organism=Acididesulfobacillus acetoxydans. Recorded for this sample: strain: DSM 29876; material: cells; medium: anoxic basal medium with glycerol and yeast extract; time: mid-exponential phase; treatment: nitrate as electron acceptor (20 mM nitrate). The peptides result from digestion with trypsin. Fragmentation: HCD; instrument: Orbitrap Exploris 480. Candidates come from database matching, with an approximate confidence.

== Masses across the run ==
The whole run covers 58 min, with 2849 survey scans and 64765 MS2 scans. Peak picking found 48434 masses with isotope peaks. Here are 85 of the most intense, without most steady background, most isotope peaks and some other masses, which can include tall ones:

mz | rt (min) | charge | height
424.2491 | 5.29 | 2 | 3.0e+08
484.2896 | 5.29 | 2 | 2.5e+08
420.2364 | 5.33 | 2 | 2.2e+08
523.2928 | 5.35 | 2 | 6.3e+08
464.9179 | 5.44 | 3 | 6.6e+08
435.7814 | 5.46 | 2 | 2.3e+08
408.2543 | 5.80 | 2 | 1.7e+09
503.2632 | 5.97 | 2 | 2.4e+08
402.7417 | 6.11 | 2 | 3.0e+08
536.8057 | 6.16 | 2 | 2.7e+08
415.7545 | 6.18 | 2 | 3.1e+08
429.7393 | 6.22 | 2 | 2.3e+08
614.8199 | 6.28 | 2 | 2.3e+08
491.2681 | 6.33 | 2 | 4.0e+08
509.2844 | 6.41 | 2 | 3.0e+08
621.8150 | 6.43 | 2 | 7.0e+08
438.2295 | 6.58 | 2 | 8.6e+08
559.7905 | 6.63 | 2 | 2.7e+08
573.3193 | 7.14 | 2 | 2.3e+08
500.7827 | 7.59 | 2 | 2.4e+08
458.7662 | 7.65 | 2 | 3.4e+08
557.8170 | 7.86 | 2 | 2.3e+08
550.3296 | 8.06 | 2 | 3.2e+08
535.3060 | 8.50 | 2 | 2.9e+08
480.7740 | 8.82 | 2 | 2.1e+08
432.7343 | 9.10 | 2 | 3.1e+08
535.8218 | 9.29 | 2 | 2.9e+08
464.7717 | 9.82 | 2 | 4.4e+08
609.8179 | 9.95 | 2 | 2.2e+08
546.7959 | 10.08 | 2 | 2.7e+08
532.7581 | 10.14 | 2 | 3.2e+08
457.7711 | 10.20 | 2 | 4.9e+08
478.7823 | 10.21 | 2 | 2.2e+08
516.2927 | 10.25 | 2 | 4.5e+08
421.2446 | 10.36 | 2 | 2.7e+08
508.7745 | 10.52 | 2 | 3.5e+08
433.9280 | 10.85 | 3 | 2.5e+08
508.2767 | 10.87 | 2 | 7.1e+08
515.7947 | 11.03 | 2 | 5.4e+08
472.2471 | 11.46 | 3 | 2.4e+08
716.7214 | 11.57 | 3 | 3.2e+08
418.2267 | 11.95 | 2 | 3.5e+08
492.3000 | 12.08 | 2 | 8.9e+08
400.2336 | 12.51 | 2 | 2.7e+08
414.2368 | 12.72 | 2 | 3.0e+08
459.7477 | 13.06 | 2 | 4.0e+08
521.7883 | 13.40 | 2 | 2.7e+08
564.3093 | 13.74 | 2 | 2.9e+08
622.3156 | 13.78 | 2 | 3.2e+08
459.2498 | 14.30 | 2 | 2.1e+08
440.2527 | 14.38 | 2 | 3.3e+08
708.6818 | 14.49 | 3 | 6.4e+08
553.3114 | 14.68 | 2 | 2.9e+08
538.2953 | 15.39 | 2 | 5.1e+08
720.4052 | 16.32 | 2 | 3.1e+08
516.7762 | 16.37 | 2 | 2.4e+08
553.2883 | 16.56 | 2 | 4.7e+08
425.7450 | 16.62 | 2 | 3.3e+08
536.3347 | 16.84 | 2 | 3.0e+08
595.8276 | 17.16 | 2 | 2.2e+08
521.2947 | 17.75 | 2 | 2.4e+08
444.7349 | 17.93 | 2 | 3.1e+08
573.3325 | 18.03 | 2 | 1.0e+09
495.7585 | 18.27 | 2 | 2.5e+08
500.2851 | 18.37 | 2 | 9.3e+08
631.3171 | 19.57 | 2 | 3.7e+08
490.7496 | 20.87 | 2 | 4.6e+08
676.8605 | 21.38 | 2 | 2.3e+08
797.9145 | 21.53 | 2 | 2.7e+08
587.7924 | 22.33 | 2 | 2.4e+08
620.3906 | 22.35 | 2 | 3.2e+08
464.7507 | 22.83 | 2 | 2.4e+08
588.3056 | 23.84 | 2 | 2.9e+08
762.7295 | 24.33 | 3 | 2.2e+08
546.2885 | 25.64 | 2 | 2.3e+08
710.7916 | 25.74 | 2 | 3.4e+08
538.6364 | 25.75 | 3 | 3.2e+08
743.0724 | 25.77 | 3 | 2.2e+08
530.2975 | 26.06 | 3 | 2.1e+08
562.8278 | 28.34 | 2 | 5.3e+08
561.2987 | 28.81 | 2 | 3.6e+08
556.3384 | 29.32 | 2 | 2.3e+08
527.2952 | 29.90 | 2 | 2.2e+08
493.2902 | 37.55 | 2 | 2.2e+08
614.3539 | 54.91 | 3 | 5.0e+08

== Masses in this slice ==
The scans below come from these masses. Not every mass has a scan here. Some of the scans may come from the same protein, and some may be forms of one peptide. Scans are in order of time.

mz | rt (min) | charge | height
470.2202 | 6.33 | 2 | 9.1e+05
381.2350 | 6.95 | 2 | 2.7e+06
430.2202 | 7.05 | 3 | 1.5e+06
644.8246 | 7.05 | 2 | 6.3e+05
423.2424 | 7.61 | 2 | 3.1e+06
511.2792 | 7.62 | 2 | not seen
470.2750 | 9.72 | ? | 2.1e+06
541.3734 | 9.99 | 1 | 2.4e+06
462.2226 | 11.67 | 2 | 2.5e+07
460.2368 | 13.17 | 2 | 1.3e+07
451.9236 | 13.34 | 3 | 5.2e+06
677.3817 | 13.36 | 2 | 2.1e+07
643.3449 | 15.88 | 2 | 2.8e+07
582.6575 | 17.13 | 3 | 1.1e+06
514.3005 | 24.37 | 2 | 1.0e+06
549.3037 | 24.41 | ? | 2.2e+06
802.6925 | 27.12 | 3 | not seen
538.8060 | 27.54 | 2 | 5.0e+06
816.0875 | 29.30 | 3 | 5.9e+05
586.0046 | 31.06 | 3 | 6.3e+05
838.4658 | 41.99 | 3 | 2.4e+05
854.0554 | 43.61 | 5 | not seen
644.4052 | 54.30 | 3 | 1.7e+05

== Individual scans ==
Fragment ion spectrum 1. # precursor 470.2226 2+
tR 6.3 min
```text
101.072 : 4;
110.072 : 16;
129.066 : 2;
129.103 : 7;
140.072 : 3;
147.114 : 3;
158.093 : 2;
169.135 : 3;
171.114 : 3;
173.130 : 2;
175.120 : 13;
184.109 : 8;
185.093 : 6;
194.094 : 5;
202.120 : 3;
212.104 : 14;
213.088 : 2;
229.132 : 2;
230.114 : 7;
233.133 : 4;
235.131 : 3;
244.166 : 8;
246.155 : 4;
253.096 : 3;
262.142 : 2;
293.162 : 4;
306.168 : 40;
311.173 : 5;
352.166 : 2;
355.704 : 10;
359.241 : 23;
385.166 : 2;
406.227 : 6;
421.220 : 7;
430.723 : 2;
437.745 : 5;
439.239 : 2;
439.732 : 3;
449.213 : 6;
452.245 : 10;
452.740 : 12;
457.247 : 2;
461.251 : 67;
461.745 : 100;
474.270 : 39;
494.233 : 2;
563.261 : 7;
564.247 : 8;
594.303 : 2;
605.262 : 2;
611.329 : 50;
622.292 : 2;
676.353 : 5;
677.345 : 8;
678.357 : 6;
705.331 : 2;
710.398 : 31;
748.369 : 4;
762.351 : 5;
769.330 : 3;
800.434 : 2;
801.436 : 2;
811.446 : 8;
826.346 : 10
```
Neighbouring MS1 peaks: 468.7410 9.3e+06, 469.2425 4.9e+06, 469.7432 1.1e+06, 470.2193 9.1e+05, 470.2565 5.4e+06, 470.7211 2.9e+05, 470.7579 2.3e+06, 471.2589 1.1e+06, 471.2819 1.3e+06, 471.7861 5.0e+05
Ion assignments: [(101.072, "imm(Q)"), (129.103, "y1-H2O"), (147.114, "y1"), (171.114, "b2"), (262.142, "y2"), (385.166, "y6 2+"), (494.233, "y4"), (605.262, "y5-NH3"), (622.292, "y5"), (705.331, "y6-CH4SO"), (762.351, "y7-CH4SO"), (769.330, "y6"), (826.346, "y7")]
Sequence: LGM[Oxidation]QTMDK (confidence 0.90)
Source protein: Twitching mobility protein (DEACI_1537, A0A8S0WP09)

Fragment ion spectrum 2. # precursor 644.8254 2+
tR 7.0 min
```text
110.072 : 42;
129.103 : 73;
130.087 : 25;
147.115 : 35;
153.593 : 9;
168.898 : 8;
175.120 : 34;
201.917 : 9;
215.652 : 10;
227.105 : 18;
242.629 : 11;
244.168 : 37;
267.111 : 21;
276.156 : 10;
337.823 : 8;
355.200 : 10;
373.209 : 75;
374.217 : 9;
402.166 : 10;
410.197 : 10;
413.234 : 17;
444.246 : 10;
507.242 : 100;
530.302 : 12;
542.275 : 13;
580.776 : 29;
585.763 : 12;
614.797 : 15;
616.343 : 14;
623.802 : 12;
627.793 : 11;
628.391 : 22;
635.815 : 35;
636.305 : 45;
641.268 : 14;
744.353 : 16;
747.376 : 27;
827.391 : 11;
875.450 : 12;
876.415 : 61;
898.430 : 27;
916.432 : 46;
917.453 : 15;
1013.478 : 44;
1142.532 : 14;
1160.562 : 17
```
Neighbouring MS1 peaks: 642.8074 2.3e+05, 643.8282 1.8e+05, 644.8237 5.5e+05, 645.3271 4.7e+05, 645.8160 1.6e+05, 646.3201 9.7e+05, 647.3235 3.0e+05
Ion assignments: [(110.072, "imm(H)"), (129.103, "y1-H2O"), (130.087, "y1-NH3"), (147.115, "y1"), (227.105, "int. PE"), (267.111, "int. HE"), (276.156, "y2"), (355.200, "y3-H2O"), (373.209, "y3"), (413.234, "b3"), (444.246, "y4"), (507.242, "b9 2+"), (542.275, "b4"), (580.776, "y10 2+"), (635.815, "precursor-H2O 2+"), (636.305, "precursor-NH3 2+"), (744.353, "b6"), (747.376, "y7"), (827.391, "b7-H2O"), (876.415, "y8"), (898.430, "b8-H2O"), (916.432, "b8"), (1013.478, "b9"), (1142.532, "b10")]
Sequence: KFHEMATAPEK (confidence 0.99)
Source protein: Nif-specific regulatory protein (DEACI_1610, A0A8S0VYX0)

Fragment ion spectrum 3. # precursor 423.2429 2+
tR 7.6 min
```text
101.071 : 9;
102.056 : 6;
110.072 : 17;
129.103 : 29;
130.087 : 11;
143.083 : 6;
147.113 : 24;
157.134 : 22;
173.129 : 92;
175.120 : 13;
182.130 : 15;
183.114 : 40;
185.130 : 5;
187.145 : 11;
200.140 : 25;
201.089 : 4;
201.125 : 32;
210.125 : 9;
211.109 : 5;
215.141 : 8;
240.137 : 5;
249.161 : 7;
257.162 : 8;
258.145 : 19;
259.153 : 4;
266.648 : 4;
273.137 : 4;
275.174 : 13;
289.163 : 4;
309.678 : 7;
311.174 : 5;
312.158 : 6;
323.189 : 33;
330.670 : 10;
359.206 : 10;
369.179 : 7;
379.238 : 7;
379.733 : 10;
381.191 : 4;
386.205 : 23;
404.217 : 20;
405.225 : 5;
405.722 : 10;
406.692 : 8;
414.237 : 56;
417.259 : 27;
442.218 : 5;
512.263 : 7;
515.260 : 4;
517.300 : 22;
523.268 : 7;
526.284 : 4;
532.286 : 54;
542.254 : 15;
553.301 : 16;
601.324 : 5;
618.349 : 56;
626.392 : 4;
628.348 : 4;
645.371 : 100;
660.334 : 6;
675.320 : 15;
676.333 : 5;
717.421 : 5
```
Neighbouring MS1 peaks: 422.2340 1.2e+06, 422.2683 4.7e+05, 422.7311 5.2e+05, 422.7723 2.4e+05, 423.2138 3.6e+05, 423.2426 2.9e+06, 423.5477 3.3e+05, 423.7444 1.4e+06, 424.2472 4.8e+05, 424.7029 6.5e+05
Ion assignments: [(101.071, "a1"), (102.056, "imm(E)"), (129.103, "y1-H2O"), (130.087, "y1-NH3"), (147.113, "y1"), (200.140, "a2"), (210.125, "b2-H2O"), (211.109, "b2-NH3"), (257.162, "y2-H2O"), (258.145, "y2-NH3"), (259.153, "y4 2+"), (275.174, "y2"), (309.678, "y5 2+"), (311.174, "b3-H2O"), (312.158, "b3-NH3"), (359.206, "y6 2+"), (386.205, "y3-H2O"), (404.217, "y3"), (414.237, "precursor-H2O 2+"), (517.300, "y4"), (553.301, "b5-H2O"), (601.324, "y5-NH3"), (618.349, "y5"), (717.421, "y6")]
Sequence: QVTLEQK (confidence 0.99)
Source protein: Nif-specific regulatory protein (DEACI_1610, A0A8S0VYX0)

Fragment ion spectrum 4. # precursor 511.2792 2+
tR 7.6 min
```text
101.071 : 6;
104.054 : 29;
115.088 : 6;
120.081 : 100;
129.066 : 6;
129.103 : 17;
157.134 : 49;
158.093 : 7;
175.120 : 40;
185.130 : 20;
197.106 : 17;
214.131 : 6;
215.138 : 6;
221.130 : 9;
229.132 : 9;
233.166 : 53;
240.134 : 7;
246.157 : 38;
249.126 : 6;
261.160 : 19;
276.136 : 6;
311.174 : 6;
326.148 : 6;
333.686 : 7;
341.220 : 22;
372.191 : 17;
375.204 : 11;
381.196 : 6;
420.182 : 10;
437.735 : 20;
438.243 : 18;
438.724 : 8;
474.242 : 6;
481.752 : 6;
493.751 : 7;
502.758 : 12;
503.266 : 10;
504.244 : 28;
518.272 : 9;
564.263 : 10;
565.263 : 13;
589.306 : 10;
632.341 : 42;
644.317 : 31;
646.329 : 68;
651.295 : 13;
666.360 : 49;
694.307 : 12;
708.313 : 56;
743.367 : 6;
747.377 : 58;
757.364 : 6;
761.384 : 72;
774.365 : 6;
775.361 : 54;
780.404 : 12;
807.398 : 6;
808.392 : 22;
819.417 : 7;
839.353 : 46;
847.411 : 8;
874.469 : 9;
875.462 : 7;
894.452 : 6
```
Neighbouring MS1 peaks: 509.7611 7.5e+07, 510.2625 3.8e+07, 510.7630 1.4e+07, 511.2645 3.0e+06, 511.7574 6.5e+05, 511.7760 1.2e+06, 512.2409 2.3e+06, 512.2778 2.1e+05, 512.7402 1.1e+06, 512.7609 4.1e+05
Ion assignments: [(120.081, "imm(F)"), (158.093, "y1-NH3"), (175.120, "y1"), (233.166, "a2"), (261.160, "b2"), (372.191, "b3-H2O"), (375.204, "y3"), (381.196, "y6 2+"), (437.735, "y7 2+"), (502.758, "precursor-NH3 2+"), (504.244, "y4"), (632.341, "y5"), (743.367, "y6-H2O"), (761.384, "y6"), (874.469, "y7")]
Sequence: FLEKEAER (confidence 0.85)
Source protein: Aldehyde dehydrogenase (DEACI_0151, A0A8S0Y1J6)

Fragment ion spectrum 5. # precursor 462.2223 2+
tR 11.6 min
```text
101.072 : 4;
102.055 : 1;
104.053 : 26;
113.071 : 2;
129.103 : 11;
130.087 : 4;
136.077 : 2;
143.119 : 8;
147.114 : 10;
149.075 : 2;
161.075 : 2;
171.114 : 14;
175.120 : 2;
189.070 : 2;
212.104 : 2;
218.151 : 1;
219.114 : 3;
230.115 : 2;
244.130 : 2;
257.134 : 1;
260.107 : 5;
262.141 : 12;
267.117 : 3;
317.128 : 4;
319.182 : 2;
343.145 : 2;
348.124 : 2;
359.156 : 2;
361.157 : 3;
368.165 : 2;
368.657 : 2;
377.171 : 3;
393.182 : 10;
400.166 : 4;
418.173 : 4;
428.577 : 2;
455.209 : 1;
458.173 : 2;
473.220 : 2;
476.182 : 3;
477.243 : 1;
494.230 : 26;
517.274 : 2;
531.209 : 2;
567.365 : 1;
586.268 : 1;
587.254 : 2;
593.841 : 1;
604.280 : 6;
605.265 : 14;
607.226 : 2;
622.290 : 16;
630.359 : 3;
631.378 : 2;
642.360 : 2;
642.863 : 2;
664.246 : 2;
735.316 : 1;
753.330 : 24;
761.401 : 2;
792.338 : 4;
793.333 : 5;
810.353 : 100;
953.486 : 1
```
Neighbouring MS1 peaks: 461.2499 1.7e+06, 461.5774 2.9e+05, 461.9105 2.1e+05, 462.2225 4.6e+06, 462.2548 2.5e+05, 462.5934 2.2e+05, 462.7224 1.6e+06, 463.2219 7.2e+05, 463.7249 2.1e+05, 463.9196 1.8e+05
Compared with scan 1, this peptide measures about 16.00 Da lighter. Shared peaks include that scan's b2, y1, y2, y4 and y5. Shifted by that mass, divided by the ion's charge: that scan's y6 to 753.330, y6 2+ to 377.171, y7 to 810.353.
Ion assignments: [(101.072, "imm(Q)"), (104.053, "imm(M)"), (129.103, "y1-H2O"), (130.087, "y1-NH3"), (143.119, "a2"), (147.114, "y1"), (161.075, "int. GM-CO"), (171.114, "b2"), (189.070, "int. GM"), (212.104, "int. QT-H2O"), (230.115, "int. QT"), (244.130, "y2-H2O"), (260.107, "int. MQ"), (262.141, "y2"), (317.128, "int. GMQ"), (343.145, "int. MQT-H2O"), (348.124, "int. TMD"), (361.157, "int. MQT"), (368.165, "y6-H2O 2+"), (368.657, "y6-NH3 2+"), (377.171, "y6 2+"), (393.182, "y3"), (476.182, "int. QTMD"), (494.230, "y4"), (604.280, "y5-H2O"), (605.265, "y5-NH3"), (622.290, "y5"), (735.316, "y6-H2O"), (753.330, "y6"), (792.338, "y7-H2O"), (793.333, "y7-NH3"), (810.353, "y7")]
Sequence: LGMQTMDK (confidence 0.99)
Source protein: Twitching mobility protein (DEACI_1537, A0A8S0WP09)

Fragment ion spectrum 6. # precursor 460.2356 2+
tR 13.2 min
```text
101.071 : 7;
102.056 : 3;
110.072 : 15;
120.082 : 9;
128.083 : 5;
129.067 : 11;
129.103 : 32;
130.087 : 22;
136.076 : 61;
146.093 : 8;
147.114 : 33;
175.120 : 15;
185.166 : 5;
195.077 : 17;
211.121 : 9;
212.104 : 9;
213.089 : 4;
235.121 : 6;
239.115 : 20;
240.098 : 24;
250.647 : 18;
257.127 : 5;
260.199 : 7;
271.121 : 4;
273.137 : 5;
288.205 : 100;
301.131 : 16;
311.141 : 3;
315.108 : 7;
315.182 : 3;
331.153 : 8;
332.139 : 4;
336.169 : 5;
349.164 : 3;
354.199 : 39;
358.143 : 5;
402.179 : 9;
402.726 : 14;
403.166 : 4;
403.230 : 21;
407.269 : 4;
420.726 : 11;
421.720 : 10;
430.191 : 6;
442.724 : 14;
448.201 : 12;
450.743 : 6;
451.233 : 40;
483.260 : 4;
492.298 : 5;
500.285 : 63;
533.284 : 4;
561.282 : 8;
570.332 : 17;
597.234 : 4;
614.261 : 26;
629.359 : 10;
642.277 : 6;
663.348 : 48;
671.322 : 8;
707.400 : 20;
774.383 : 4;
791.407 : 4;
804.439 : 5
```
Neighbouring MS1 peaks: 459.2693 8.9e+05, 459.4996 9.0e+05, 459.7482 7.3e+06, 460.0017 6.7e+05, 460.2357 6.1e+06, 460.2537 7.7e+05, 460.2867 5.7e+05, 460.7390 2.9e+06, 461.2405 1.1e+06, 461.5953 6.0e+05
Ion assignments: [(101.071, "a1"), (136.076, "imm(Y)"), (175.120, "y1"), (213.089, "int. PD"), (239.115, "b2-H2O"), (240.098, "b2-NH3"), (250.647, "y4 2+"), (257.127, "b2"), (288.205, "y2"), (402.179, "b3-H2O"), (403.166, "b3-NH3"), (403.230, "y3"), (451.233, "precursor-H2O 2+"), (483.260, "y4-NH3"), (500.285, "y4"), (614.261, "b5-H2O"), (663.348, "y5"), (774.383, "y6-NH3"), (791.407, "y6")]
Sequence: QQYPDLR (confidence 0.99)
Source protein: Agmatinase (DEACI_0579, A0A8S0X3B3)
Looks chimeric with: NPHYFLK, charge 2, m/z 459.75; its peaks: y1 147.114, b2 212.104, y2 260.199, b3 349.164, y3 407.269, y4 570.332, y6 804.439

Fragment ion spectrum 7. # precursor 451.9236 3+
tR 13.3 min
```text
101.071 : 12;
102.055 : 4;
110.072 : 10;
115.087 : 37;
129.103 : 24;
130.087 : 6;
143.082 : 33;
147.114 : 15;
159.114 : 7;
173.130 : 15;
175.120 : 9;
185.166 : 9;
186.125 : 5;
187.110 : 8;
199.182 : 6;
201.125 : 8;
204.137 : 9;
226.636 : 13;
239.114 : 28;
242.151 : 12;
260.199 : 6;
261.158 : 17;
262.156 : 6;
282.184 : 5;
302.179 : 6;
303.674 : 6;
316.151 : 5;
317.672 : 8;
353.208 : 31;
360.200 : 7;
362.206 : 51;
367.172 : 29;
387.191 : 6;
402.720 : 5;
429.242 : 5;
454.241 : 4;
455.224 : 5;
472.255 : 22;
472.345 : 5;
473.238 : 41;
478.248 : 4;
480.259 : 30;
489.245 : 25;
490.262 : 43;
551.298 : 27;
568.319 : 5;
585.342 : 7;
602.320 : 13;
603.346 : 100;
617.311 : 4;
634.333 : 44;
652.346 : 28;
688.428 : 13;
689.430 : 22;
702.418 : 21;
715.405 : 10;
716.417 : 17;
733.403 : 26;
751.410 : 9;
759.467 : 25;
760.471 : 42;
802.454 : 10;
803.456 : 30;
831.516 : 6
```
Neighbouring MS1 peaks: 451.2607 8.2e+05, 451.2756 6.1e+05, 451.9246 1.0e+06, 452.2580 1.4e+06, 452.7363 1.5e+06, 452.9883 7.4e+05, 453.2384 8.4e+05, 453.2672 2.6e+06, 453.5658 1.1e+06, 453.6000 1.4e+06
Ion assignments: [(101.071, "imm(Q)"), (110.072, "imm(H)"), (129.103, "y1-H2O"), (130.087, "y1-NH3"), (147.114, "y1"), (173.130, "int. TV-CO"), (186.125, "y2-H2O"), (187.110, "y2-NH3"), (201.125, "int. TV"), (204.137, "y2"), (239.114, "b2"), (242.151, "int. QL"), (261.158, "y3"), (302.179, "y6 2+"), (317.672, "b6-H2O 2+"), (362.206, "y4"), (367.172, "b3"), (429.242, "y9-NH3 2+"), (472.255, "y5-H2O"), (473.238, "y5-NH3"), (480.259, "b4"), (490.262, "y5"), (551.298, "b5"), (585.342, "y6-H2O"), (603.346, "y6"), (634.333, "b6-H2O"), (652.346, "b6"), (702.418, "y7"), (733.403, "b7-H2O"), (751.410, "b7"), (803.456, "y8")]
Sequence: THQLATVLQTGGK (confidence 0.99)
Source protein: Twitching mobility protein (DEACI_1537, A0A8S0WP09)

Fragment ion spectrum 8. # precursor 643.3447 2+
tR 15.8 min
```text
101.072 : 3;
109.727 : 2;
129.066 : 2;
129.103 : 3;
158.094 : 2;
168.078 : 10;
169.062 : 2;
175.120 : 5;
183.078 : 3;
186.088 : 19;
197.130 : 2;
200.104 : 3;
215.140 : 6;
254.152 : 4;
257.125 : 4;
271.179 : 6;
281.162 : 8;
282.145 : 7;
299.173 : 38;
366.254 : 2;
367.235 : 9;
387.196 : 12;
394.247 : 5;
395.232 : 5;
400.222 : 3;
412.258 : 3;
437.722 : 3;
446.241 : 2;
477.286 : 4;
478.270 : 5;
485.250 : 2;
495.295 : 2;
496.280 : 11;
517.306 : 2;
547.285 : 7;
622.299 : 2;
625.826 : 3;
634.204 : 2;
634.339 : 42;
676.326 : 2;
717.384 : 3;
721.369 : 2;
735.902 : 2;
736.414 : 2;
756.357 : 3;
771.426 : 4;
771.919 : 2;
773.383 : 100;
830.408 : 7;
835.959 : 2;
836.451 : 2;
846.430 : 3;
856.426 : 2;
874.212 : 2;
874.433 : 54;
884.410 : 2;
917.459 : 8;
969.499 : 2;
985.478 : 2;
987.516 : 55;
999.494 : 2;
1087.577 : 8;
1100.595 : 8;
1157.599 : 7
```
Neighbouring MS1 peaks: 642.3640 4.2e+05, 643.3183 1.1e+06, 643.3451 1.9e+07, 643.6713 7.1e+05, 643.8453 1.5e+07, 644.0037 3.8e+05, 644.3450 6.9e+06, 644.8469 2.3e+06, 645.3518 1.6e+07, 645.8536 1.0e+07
Ion assignments: [(101.072, "a1"), (158.094, "a2"), (168.078, "b2-H2O"), (169.062, "b2-NH3"), (175.120, "y1"), (186.088, "b2"), (197.130, "int. IT-H2O"), (215.140, "int. IT"), (271.179, "a3"), (281.162, "b3-H2O"), (282.145, "b3-NH3"), (299.173, "b3"), (387.196, "y7 2+"), (394.247, "b4-H2O"), (395.232, "b4-NH3"), (412.258, "b4"), (437.722, "y8 2+"), (446.241, "y4"), (485.250, "y9-H2O 2+"), (495.295, "b5-H2O"), (496.280, "b5-NH3"), (547.285, "y5"), (634.339, "precursor-H2O 2+"), (676.326, "y6"), (756.357, "y7-NH3"), (773.383, "y7"), (856.426, "y8-H2O"), (874.433, "y8"), (969.499, "y9-H2O"), (987.516, "y9"), (1100.595, "y10")]
Sequence: QGIITPETAAER (confidence 0.99)
Source protein: Twitching mobility protein (DEACI_1537, A0A8S0WP09)
Looks chimeric with: AQGLAEAEAVEAK, charge 2, m/z 643.84; its peaks: b2 200.104, b3 257.125, y7 717.384, y8 846.430, y9 917.459

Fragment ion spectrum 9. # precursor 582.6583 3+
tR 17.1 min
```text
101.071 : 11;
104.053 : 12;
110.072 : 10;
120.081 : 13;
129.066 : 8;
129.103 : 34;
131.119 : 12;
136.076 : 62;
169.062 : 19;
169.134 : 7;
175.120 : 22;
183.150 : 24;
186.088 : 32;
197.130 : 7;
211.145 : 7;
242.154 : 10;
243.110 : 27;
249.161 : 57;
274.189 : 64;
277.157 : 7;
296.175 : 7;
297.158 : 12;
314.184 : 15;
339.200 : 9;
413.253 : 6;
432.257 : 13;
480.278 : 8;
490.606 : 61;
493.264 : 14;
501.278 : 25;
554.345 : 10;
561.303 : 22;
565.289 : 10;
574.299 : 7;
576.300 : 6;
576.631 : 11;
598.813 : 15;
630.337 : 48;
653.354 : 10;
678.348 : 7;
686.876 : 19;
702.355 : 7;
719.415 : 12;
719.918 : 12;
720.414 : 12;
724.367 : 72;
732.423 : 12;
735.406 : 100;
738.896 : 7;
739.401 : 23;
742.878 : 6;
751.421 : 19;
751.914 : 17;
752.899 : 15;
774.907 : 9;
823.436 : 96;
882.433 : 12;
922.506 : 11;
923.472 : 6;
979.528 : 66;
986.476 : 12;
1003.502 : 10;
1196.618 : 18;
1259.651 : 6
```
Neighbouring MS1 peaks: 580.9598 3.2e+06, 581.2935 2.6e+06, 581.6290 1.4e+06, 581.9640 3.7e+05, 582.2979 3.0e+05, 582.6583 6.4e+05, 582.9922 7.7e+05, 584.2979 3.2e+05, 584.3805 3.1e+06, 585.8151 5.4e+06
Ion assignments: [(136.076, "imm(Y)"), (175.120, "y1"), (249.161, "a2"), (274.189, "y2"), (277.157, "b2"), (490.606, "y13 3+"), (630.337, "y11 2+"), (686.876, "y12 2+"), (735.406, "y13 2+"), (986.476, "y8-NH3"), (1003.502, "y8")]
Sequence: YLPIGAKEDKEIDVR (confidence 0.90)
Source protein: Nif-specific regulatory protein (DEACI_1610, A0A8S0VYX0)

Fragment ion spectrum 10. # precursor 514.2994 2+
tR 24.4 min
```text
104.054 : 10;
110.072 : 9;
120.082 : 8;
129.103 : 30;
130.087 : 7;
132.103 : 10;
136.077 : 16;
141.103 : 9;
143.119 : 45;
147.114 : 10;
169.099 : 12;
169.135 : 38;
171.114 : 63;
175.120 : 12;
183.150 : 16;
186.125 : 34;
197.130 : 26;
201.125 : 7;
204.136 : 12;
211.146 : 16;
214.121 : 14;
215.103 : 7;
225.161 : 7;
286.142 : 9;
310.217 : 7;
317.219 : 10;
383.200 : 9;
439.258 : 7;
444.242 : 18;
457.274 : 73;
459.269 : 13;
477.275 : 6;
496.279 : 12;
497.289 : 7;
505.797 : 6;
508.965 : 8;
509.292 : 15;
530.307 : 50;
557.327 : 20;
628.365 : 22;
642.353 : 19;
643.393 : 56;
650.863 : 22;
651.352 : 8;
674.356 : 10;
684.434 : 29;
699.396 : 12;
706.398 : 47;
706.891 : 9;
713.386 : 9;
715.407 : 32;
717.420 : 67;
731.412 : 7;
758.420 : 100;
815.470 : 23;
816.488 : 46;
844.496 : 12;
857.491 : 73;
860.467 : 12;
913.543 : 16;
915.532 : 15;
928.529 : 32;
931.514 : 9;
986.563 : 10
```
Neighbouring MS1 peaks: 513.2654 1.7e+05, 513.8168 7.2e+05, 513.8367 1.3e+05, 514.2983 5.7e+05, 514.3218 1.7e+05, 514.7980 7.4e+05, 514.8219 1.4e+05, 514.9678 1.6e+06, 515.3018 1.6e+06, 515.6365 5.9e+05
Ion assignments: [(143.119, "a2"), (171.114, "b2"), (175.120, "y1"), (286.142, "int. AVD"), (459.269, "y4"), (530.307, "y5"), (643.393, "y6"), (758.420, "y7"), (857.491, "y8"), (928.529, "y9")]
Sequence: VAVDLANLGR (confidence 0.99)
Source protein: Twitching mobility protein (DEACI_1537, A0A8S0WP09)
Looks chimeric with: LPVGELTLGK, charge 2, m/z 513.82; its peaks: y1 147.114, y2 204.136, b2 211.146, b3 310.217, y3 317.219, b5 496.279, y7 717.420, y8 816.488, y9 913.543

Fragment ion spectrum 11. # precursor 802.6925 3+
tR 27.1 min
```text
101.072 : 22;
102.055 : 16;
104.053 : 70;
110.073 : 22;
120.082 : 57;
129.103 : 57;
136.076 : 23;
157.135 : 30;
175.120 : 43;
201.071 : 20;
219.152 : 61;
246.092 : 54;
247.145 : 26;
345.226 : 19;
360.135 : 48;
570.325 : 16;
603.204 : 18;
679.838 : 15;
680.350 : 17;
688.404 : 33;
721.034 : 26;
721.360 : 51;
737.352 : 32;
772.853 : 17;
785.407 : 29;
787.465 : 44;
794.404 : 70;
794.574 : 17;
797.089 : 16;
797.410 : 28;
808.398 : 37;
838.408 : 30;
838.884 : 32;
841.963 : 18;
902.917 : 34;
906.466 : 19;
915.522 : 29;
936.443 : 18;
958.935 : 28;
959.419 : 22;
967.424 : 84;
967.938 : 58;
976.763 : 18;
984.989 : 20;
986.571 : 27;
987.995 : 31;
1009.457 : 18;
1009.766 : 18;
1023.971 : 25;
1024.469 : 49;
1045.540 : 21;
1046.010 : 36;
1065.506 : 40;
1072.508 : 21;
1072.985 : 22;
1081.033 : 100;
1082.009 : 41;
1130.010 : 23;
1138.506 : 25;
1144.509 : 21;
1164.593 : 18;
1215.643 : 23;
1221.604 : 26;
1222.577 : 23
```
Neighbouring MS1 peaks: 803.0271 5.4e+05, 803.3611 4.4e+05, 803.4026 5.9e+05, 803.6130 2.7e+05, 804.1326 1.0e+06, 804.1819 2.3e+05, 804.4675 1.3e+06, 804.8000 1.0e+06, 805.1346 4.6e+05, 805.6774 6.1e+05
Ion assignments: [(101.072, "imm(Q)"), (102.055, "imm(E)"), (104.053, "imm(M)"), (110.073, "imm(H)"), (136.076, "imm(Y)"), (175.120, "y1"), (246.092, "b2"), (345.226, "y3"), (360.135, "b3"), (679.838, "y12 2+"), (737.352, "y6"), (772.853, "y14 2+"), (808.398, "y7"), (902.917, "y16 2+"), (936.443, "y8"), (967.424, "y17 2+"), (1023.971, "y18 2+"), (1024.469, "y18 2+ iso1"), (1065.506, "y9"), (1164.593, "y10"), (1221.604, "y11")]
Sequence: MNNLEEMADHGVEQANYDAVR (confidence 0.99)
Source protein: Transcriptional regulator Spx (DEACI_0914, A0A8S0WEM1)

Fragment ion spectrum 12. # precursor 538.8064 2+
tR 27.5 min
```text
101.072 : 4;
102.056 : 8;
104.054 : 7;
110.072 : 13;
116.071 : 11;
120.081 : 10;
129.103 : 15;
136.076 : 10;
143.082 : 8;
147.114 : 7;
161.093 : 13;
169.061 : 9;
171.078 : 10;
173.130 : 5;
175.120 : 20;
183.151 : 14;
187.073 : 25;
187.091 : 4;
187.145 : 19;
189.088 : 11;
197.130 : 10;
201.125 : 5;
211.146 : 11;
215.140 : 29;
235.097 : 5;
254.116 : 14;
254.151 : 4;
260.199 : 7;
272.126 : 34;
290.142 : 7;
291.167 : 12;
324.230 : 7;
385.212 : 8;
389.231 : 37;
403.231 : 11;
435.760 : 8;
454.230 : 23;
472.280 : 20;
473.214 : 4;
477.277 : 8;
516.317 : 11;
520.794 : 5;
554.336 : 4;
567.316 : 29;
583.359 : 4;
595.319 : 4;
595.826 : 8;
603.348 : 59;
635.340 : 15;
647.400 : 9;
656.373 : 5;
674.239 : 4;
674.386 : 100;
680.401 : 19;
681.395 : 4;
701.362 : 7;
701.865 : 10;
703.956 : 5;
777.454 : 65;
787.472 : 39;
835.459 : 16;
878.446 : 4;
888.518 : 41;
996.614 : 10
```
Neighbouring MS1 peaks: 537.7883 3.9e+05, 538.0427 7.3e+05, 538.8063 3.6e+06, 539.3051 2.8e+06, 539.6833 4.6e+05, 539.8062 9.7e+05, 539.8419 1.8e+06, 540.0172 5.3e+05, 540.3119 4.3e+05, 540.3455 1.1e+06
Ion assignments: [(161.093, "a2"), (171.078, "b2-H2O"), (175.120, "y1"), (189.088, "b2"), (272.126, "b3-H2O"), (385.212, "b4-H2O"), (403.231, "y3"), (435.760, "y8-H2O 2+"), (516.317, "y4"), (603.348, "y5"), (674.386, "y6"), (888.518, "y8")]
Sequence: STTLASLIDR (confidence 0.99)
Source protein: Twitching mobility protein (DEACI_1537, A0A8S0WP09)

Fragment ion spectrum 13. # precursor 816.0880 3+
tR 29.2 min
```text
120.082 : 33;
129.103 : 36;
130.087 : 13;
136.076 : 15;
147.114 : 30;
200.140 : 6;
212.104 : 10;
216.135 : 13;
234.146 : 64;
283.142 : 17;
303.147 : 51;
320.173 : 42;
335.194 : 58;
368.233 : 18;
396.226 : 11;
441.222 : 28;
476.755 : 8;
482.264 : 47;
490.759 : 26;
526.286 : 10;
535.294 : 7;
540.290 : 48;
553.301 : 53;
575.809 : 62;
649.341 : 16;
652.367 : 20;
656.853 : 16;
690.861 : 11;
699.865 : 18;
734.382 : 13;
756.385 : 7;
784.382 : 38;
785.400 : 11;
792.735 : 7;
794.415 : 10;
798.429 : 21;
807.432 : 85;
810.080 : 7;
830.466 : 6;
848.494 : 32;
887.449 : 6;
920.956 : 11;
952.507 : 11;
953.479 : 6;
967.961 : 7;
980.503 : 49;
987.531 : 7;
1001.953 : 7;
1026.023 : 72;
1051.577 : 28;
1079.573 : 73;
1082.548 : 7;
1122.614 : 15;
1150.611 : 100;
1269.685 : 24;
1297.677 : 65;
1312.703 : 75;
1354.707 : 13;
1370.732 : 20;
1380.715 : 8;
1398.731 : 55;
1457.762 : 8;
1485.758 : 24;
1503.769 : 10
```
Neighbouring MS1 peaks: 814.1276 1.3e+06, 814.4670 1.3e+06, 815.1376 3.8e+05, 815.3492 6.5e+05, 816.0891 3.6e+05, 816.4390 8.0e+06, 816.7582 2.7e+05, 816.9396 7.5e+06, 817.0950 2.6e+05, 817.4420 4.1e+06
Ion assignments: [(120.082, "imm(F)"), (129.103, "y1-H2O"), (130.087, "y1-NH3"), (136.076, "imm(Y)"), (147.114, "y1"), (283.142, "b3"), (368.233, "a4"), (396.226, "b4"), (810.080, "precursor-H2O 3+"), (920.956, "y15 2+"), (1026.023, "y17 2+")]
Sequence: APNIPIPDRVEYVHDVSSFYK (confidence 0.60)
Source protein: Transcriptional regulator Spx (DEACI_0914, A0A8S0WEM1), if the peptide is right
Looks chimeric with: YRPFGYPVVAFTSK, charge 2, m/z 816.44; its peaks: y2 234.146, b2 320.173, y3 335.194, y4 482.264, y5 553.301, y6 652.367, b6 784.382, y8 848.494, b8 980.503, b9 1079.573, b10 1150.611, b11 1297.677, y12 1312.703, b12 1398.731, b13 1485.758

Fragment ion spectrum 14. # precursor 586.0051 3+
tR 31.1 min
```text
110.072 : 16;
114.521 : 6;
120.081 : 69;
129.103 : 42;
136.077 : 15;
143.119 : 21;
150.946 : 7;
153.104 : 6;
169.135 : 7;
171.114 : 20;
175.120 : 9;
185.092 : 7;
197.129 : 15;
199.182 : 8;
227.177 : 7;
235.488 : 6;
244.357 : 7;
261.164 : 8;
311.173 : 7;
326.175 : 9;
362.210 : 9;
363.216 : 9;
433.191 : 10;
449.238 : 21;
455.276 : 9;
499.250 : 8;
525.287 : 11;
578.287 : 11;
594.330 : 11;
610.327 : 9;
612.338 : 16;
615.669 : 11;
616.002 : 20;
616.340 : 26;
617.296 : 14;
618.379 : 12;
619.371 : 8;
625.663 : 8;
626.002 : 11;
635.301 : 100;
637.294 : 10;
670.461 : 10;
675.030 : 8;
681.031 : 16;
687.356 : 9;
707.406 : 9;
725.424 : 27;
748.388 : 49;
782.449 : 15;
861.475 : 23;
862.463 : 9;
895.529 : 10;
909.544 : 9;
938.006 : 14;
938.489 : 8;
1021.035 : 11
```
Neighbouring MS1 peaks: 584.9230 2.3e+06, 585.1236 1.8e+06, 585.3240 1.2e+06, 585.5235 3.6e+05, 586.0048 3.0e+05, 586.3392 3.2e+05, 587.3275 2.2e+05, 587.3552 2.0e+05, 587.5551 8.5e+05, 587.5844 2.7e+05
Ion assignments: [(129.103, "y1-H2O"), (143.119, "a2"), (153.104, "b2-H2O"), (171.114, "b2"), (311.173, "int. PVN"), (362.210, "y4"), (449.238, "y5"), (578.287, "y6"), (612.338, "int. PVNSTI"), (617.296, "y7-H2O"), (635.301, "y7"), (748.388, "y8"), (782.449, "b8"), (861.475, "y9"), (895.529, "b9")]
Sequence: VAPVNSTILLLGESGTGK (confidence 0.90)
Source protein: Nif-specific regulatory protein (DEACI_1610, A0A8S0VYX0)

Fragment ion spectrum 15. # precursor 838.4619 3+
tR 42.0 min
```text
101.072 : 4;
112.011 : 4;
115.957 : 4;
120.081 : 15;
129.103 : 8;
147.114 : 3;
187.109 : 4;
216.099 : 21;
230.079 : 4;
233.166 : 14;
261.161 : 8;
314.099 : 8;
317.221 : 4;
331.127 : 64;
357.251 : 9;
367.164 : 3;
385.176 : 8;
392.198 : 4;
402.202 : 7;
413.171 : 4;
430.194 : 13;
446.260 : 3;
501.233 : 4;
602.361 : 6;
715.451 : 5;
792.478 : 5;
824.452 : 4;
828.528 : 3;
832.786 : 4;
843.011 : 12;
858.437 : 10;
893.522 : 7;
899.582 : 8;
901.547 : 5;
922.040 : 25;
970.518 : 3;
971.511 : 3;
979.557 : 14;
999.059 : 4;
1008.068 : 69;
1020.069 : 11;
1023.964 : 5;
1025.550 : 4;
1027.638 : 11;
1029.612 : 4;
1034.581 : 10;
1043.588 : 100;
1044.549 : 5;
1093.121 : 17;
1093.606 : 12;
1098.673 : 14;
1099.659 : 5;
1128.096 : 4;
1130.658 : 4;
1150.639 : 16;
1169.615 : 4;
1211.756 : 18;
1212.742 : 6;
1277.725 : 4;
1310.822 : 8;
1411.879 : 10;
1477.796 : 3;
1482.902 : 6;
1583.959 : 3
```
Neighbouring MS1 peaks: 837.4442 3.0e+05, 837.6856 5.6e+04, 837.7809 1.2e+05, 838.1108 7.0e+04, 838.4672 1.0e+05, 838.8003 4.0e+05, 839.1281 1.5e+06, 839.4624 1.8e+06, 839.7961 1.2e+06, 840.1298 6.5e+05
Ion assignments: [(101.072, "imm(Q)"), (120.081, "imm(F)"), (832.786, "precursor-NH3 3+"), (858.437, "y8"), (970.518, "b10-NH3"), (971.511, "y9"), (1020.069, "y19-H2O 2+")]
Sequence: SLAGQKVVGFDLVEVLPALDASER (confidence 0.60)
Source protein: Agmatinase (DEACI_0579, A0A8S0X3B3), if the peptide is right
Looks chimeric with: TNDVAGDGTTTATVLAQAIIREGLK, charge 3, m/z 839.12; its peaks: y1 147.114, b2 216.099, y3 317.221, b3 331.127, b4 430.194, y4 446.260, b5 501.233, y5 602.361, y6 715.451, y7 828.528, y12 1310.822, y14 1482.902

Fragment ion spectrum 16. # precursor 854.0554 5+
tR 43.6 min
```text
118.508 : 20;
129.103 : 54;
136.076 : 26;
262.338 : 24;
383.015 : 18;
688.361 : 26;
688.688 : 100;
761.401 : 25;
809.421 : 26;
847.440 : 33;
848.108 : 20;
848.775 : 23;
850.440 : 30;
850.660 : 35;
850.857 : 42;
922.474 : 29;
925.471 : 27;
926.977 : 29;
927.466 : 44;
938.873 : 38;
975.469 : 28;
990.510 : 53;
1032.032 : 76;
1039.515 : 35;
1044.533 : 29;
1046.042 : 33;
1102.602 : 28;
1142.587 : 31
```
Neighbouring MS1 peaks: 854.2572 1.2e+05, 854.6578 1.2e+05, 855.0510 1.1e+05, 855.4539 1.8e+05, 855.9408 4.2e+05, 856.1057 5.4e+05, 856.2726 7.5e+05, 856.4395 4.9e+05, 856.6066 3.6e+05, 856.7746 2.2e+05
Ion assignments: [(688.361, "y18 3+"), (761.401, "y13 2+"), (809.421, "b15-H2O 2+"), (850.440, "precursor-H2O 5+"), (850.660, "precursor-NH3 5+"), (850.857, "precursor-NH3 5+ iso1"), (925.471, "b17 2+"), (926.977, "y16 2+"), (1032.032, "y18 2+"), (1039.515, "b10"), (1046.042, "b20 2+"), (1102.602, "b21 2+"), (1142.587, "b22-NH3 2+")]
Sequence: ASDIHLSVESPPVFRVDGALLPLSEDKLSRTDVEEFAAR (confidence 0.60)
Source protein: Twitching mobility protein (DEACI_1537, A0A8S0WP09), if the peptide is right

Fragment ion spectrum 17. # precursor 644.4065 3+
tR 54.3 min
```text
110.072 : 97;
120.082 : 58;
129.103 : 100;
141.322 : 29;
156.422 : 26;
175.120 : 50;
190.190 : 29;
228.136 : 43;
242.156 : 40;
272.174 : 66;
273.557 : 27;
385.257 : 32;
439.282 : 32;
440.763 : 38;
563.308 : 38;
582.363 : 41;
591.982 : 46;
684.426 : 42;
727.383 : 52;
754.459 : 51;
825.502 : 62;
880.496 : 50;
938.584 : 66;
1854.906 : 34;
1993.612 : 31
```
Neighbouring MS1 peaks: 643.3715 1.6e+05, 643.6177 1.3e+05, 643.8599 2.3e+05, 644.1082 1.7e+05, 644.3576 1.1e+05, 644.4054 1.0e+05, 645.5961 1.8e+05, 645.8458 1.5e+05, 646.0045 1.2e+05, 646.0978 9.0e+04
Ion assignments: [(175.120, "y1"), (228.136, "b2"), (272.174, "y2"), (385.257, "y3"), (582.363, "b6"), (754.459, "y6"), (825.502, "y7"), (938.584, "y8")]
Sequence: VQLAAVLQGILAQQLLPR (confidence 0.90)
Source protein: Twitching mobility protein (DEACI_1537, A0A8S0WP09)

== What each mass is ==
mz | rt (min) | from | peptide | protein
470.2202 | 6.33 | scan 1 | LGM[Oxidation]QTMDK | Twitching mobility protein (A0A8S0WP09)
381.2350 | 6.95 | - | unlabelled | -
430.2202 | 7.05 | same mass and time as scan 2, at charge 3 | KFHEMATAPEK | Nif-specific regulatory protein (A0A8S0VYX0)
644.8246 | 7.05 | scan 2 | KFHEMATAPEK | Nif-specific regulatory protein (A0A8S0VYX0)
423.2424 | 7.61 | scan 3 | QVTLEQK | Nif-specific regulatory protein (A0A8S0VYX0)
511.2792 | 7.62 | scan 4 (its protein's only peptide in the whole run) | FLEKEAER | Aldehyde dehydrogenase (A0A8S0Y1J6) (rests on one peptide)
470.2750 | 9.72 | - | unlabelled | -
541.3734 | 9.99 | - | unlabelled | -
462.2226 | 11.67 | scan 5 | LGMQTMDK | Twitching mobility protein (A0A8S0WP09)
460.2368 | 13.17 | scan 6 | QQYPDLR | Agmatinase (A0A8S0X3B3)
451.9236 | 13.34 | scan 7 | THQLATVLQTGGK | Twitching mobility protein (A0A8S0WP09)
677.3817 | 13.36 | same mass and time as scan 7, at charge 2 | THQLATVLQTGGK | Twitching mobility protein (A0A8S0WP09)
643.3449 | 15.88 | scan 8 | QGIITPETAAER | Twitching mobility protein (A0A8S0WP09)
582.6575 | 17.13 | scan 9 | YLPIGAKEDKEIDVR | Nif-specific regulatory protein (A0A8S0VYX0)
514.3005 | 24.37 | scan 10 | VAVDLANLGR | Twitching mobility protein (A0A8S0WP09)
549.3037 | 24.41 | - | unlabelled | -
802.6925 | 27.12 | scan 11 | MNNLEEMADHGVEQANYDAVR | Transcriptional regulator Spx (A0A8S0WEM1)
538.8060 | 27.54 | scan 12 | STTLASLIDR | Twitching mobility protein (A0A8S0WP09)
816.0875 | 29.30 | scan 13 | APNIPIPDRVEYVHDVSSFYK (uncertain) | Transcriptional regulator Spx (A0A8S0WEM1), if the peptide is right
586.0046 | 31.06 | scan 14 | VAPVNSTILLLGESGTGK | Nif-specific regulatory protein (A0A8S0VYX0)
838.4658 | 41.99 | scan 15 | SLAGQKVVGFDLVEVLPALDASER (uncertain) | Agmatinase (A0A8S0X3B3), if the peptide is right
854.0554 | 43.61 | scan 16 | ASDIHLSVESPPVFRVDGALLPLSEDKLSRTDVEEFAAR (uncertain) | Twitching mobility protein (A0A8S0WP09), if the peptide is right
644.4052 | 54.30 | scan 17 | VQLAAVLQGILAQQLLPR | Twitching mobility protein (A0A8S0WP09)

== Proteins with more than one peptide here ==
- Scans 1, 5, 7, 8, 10, 12 and 17: 6 peptides of Twitching mobility protein (DEACI_1537, A0A8S0WP09). These scans cover residues 115-124, 138-147, 255-272, 300-320 and 328-339 of its 352 residues. Scan 16 may belong here too.
- Scans 2, 3, 9 and 14: 4 peptides of Nif-specific regulatory protein (DEACI_1610, A0A8S0VYX0). These scans cover residues 78-84, 170-187, 275-289 and 397-407 of its 471 residues.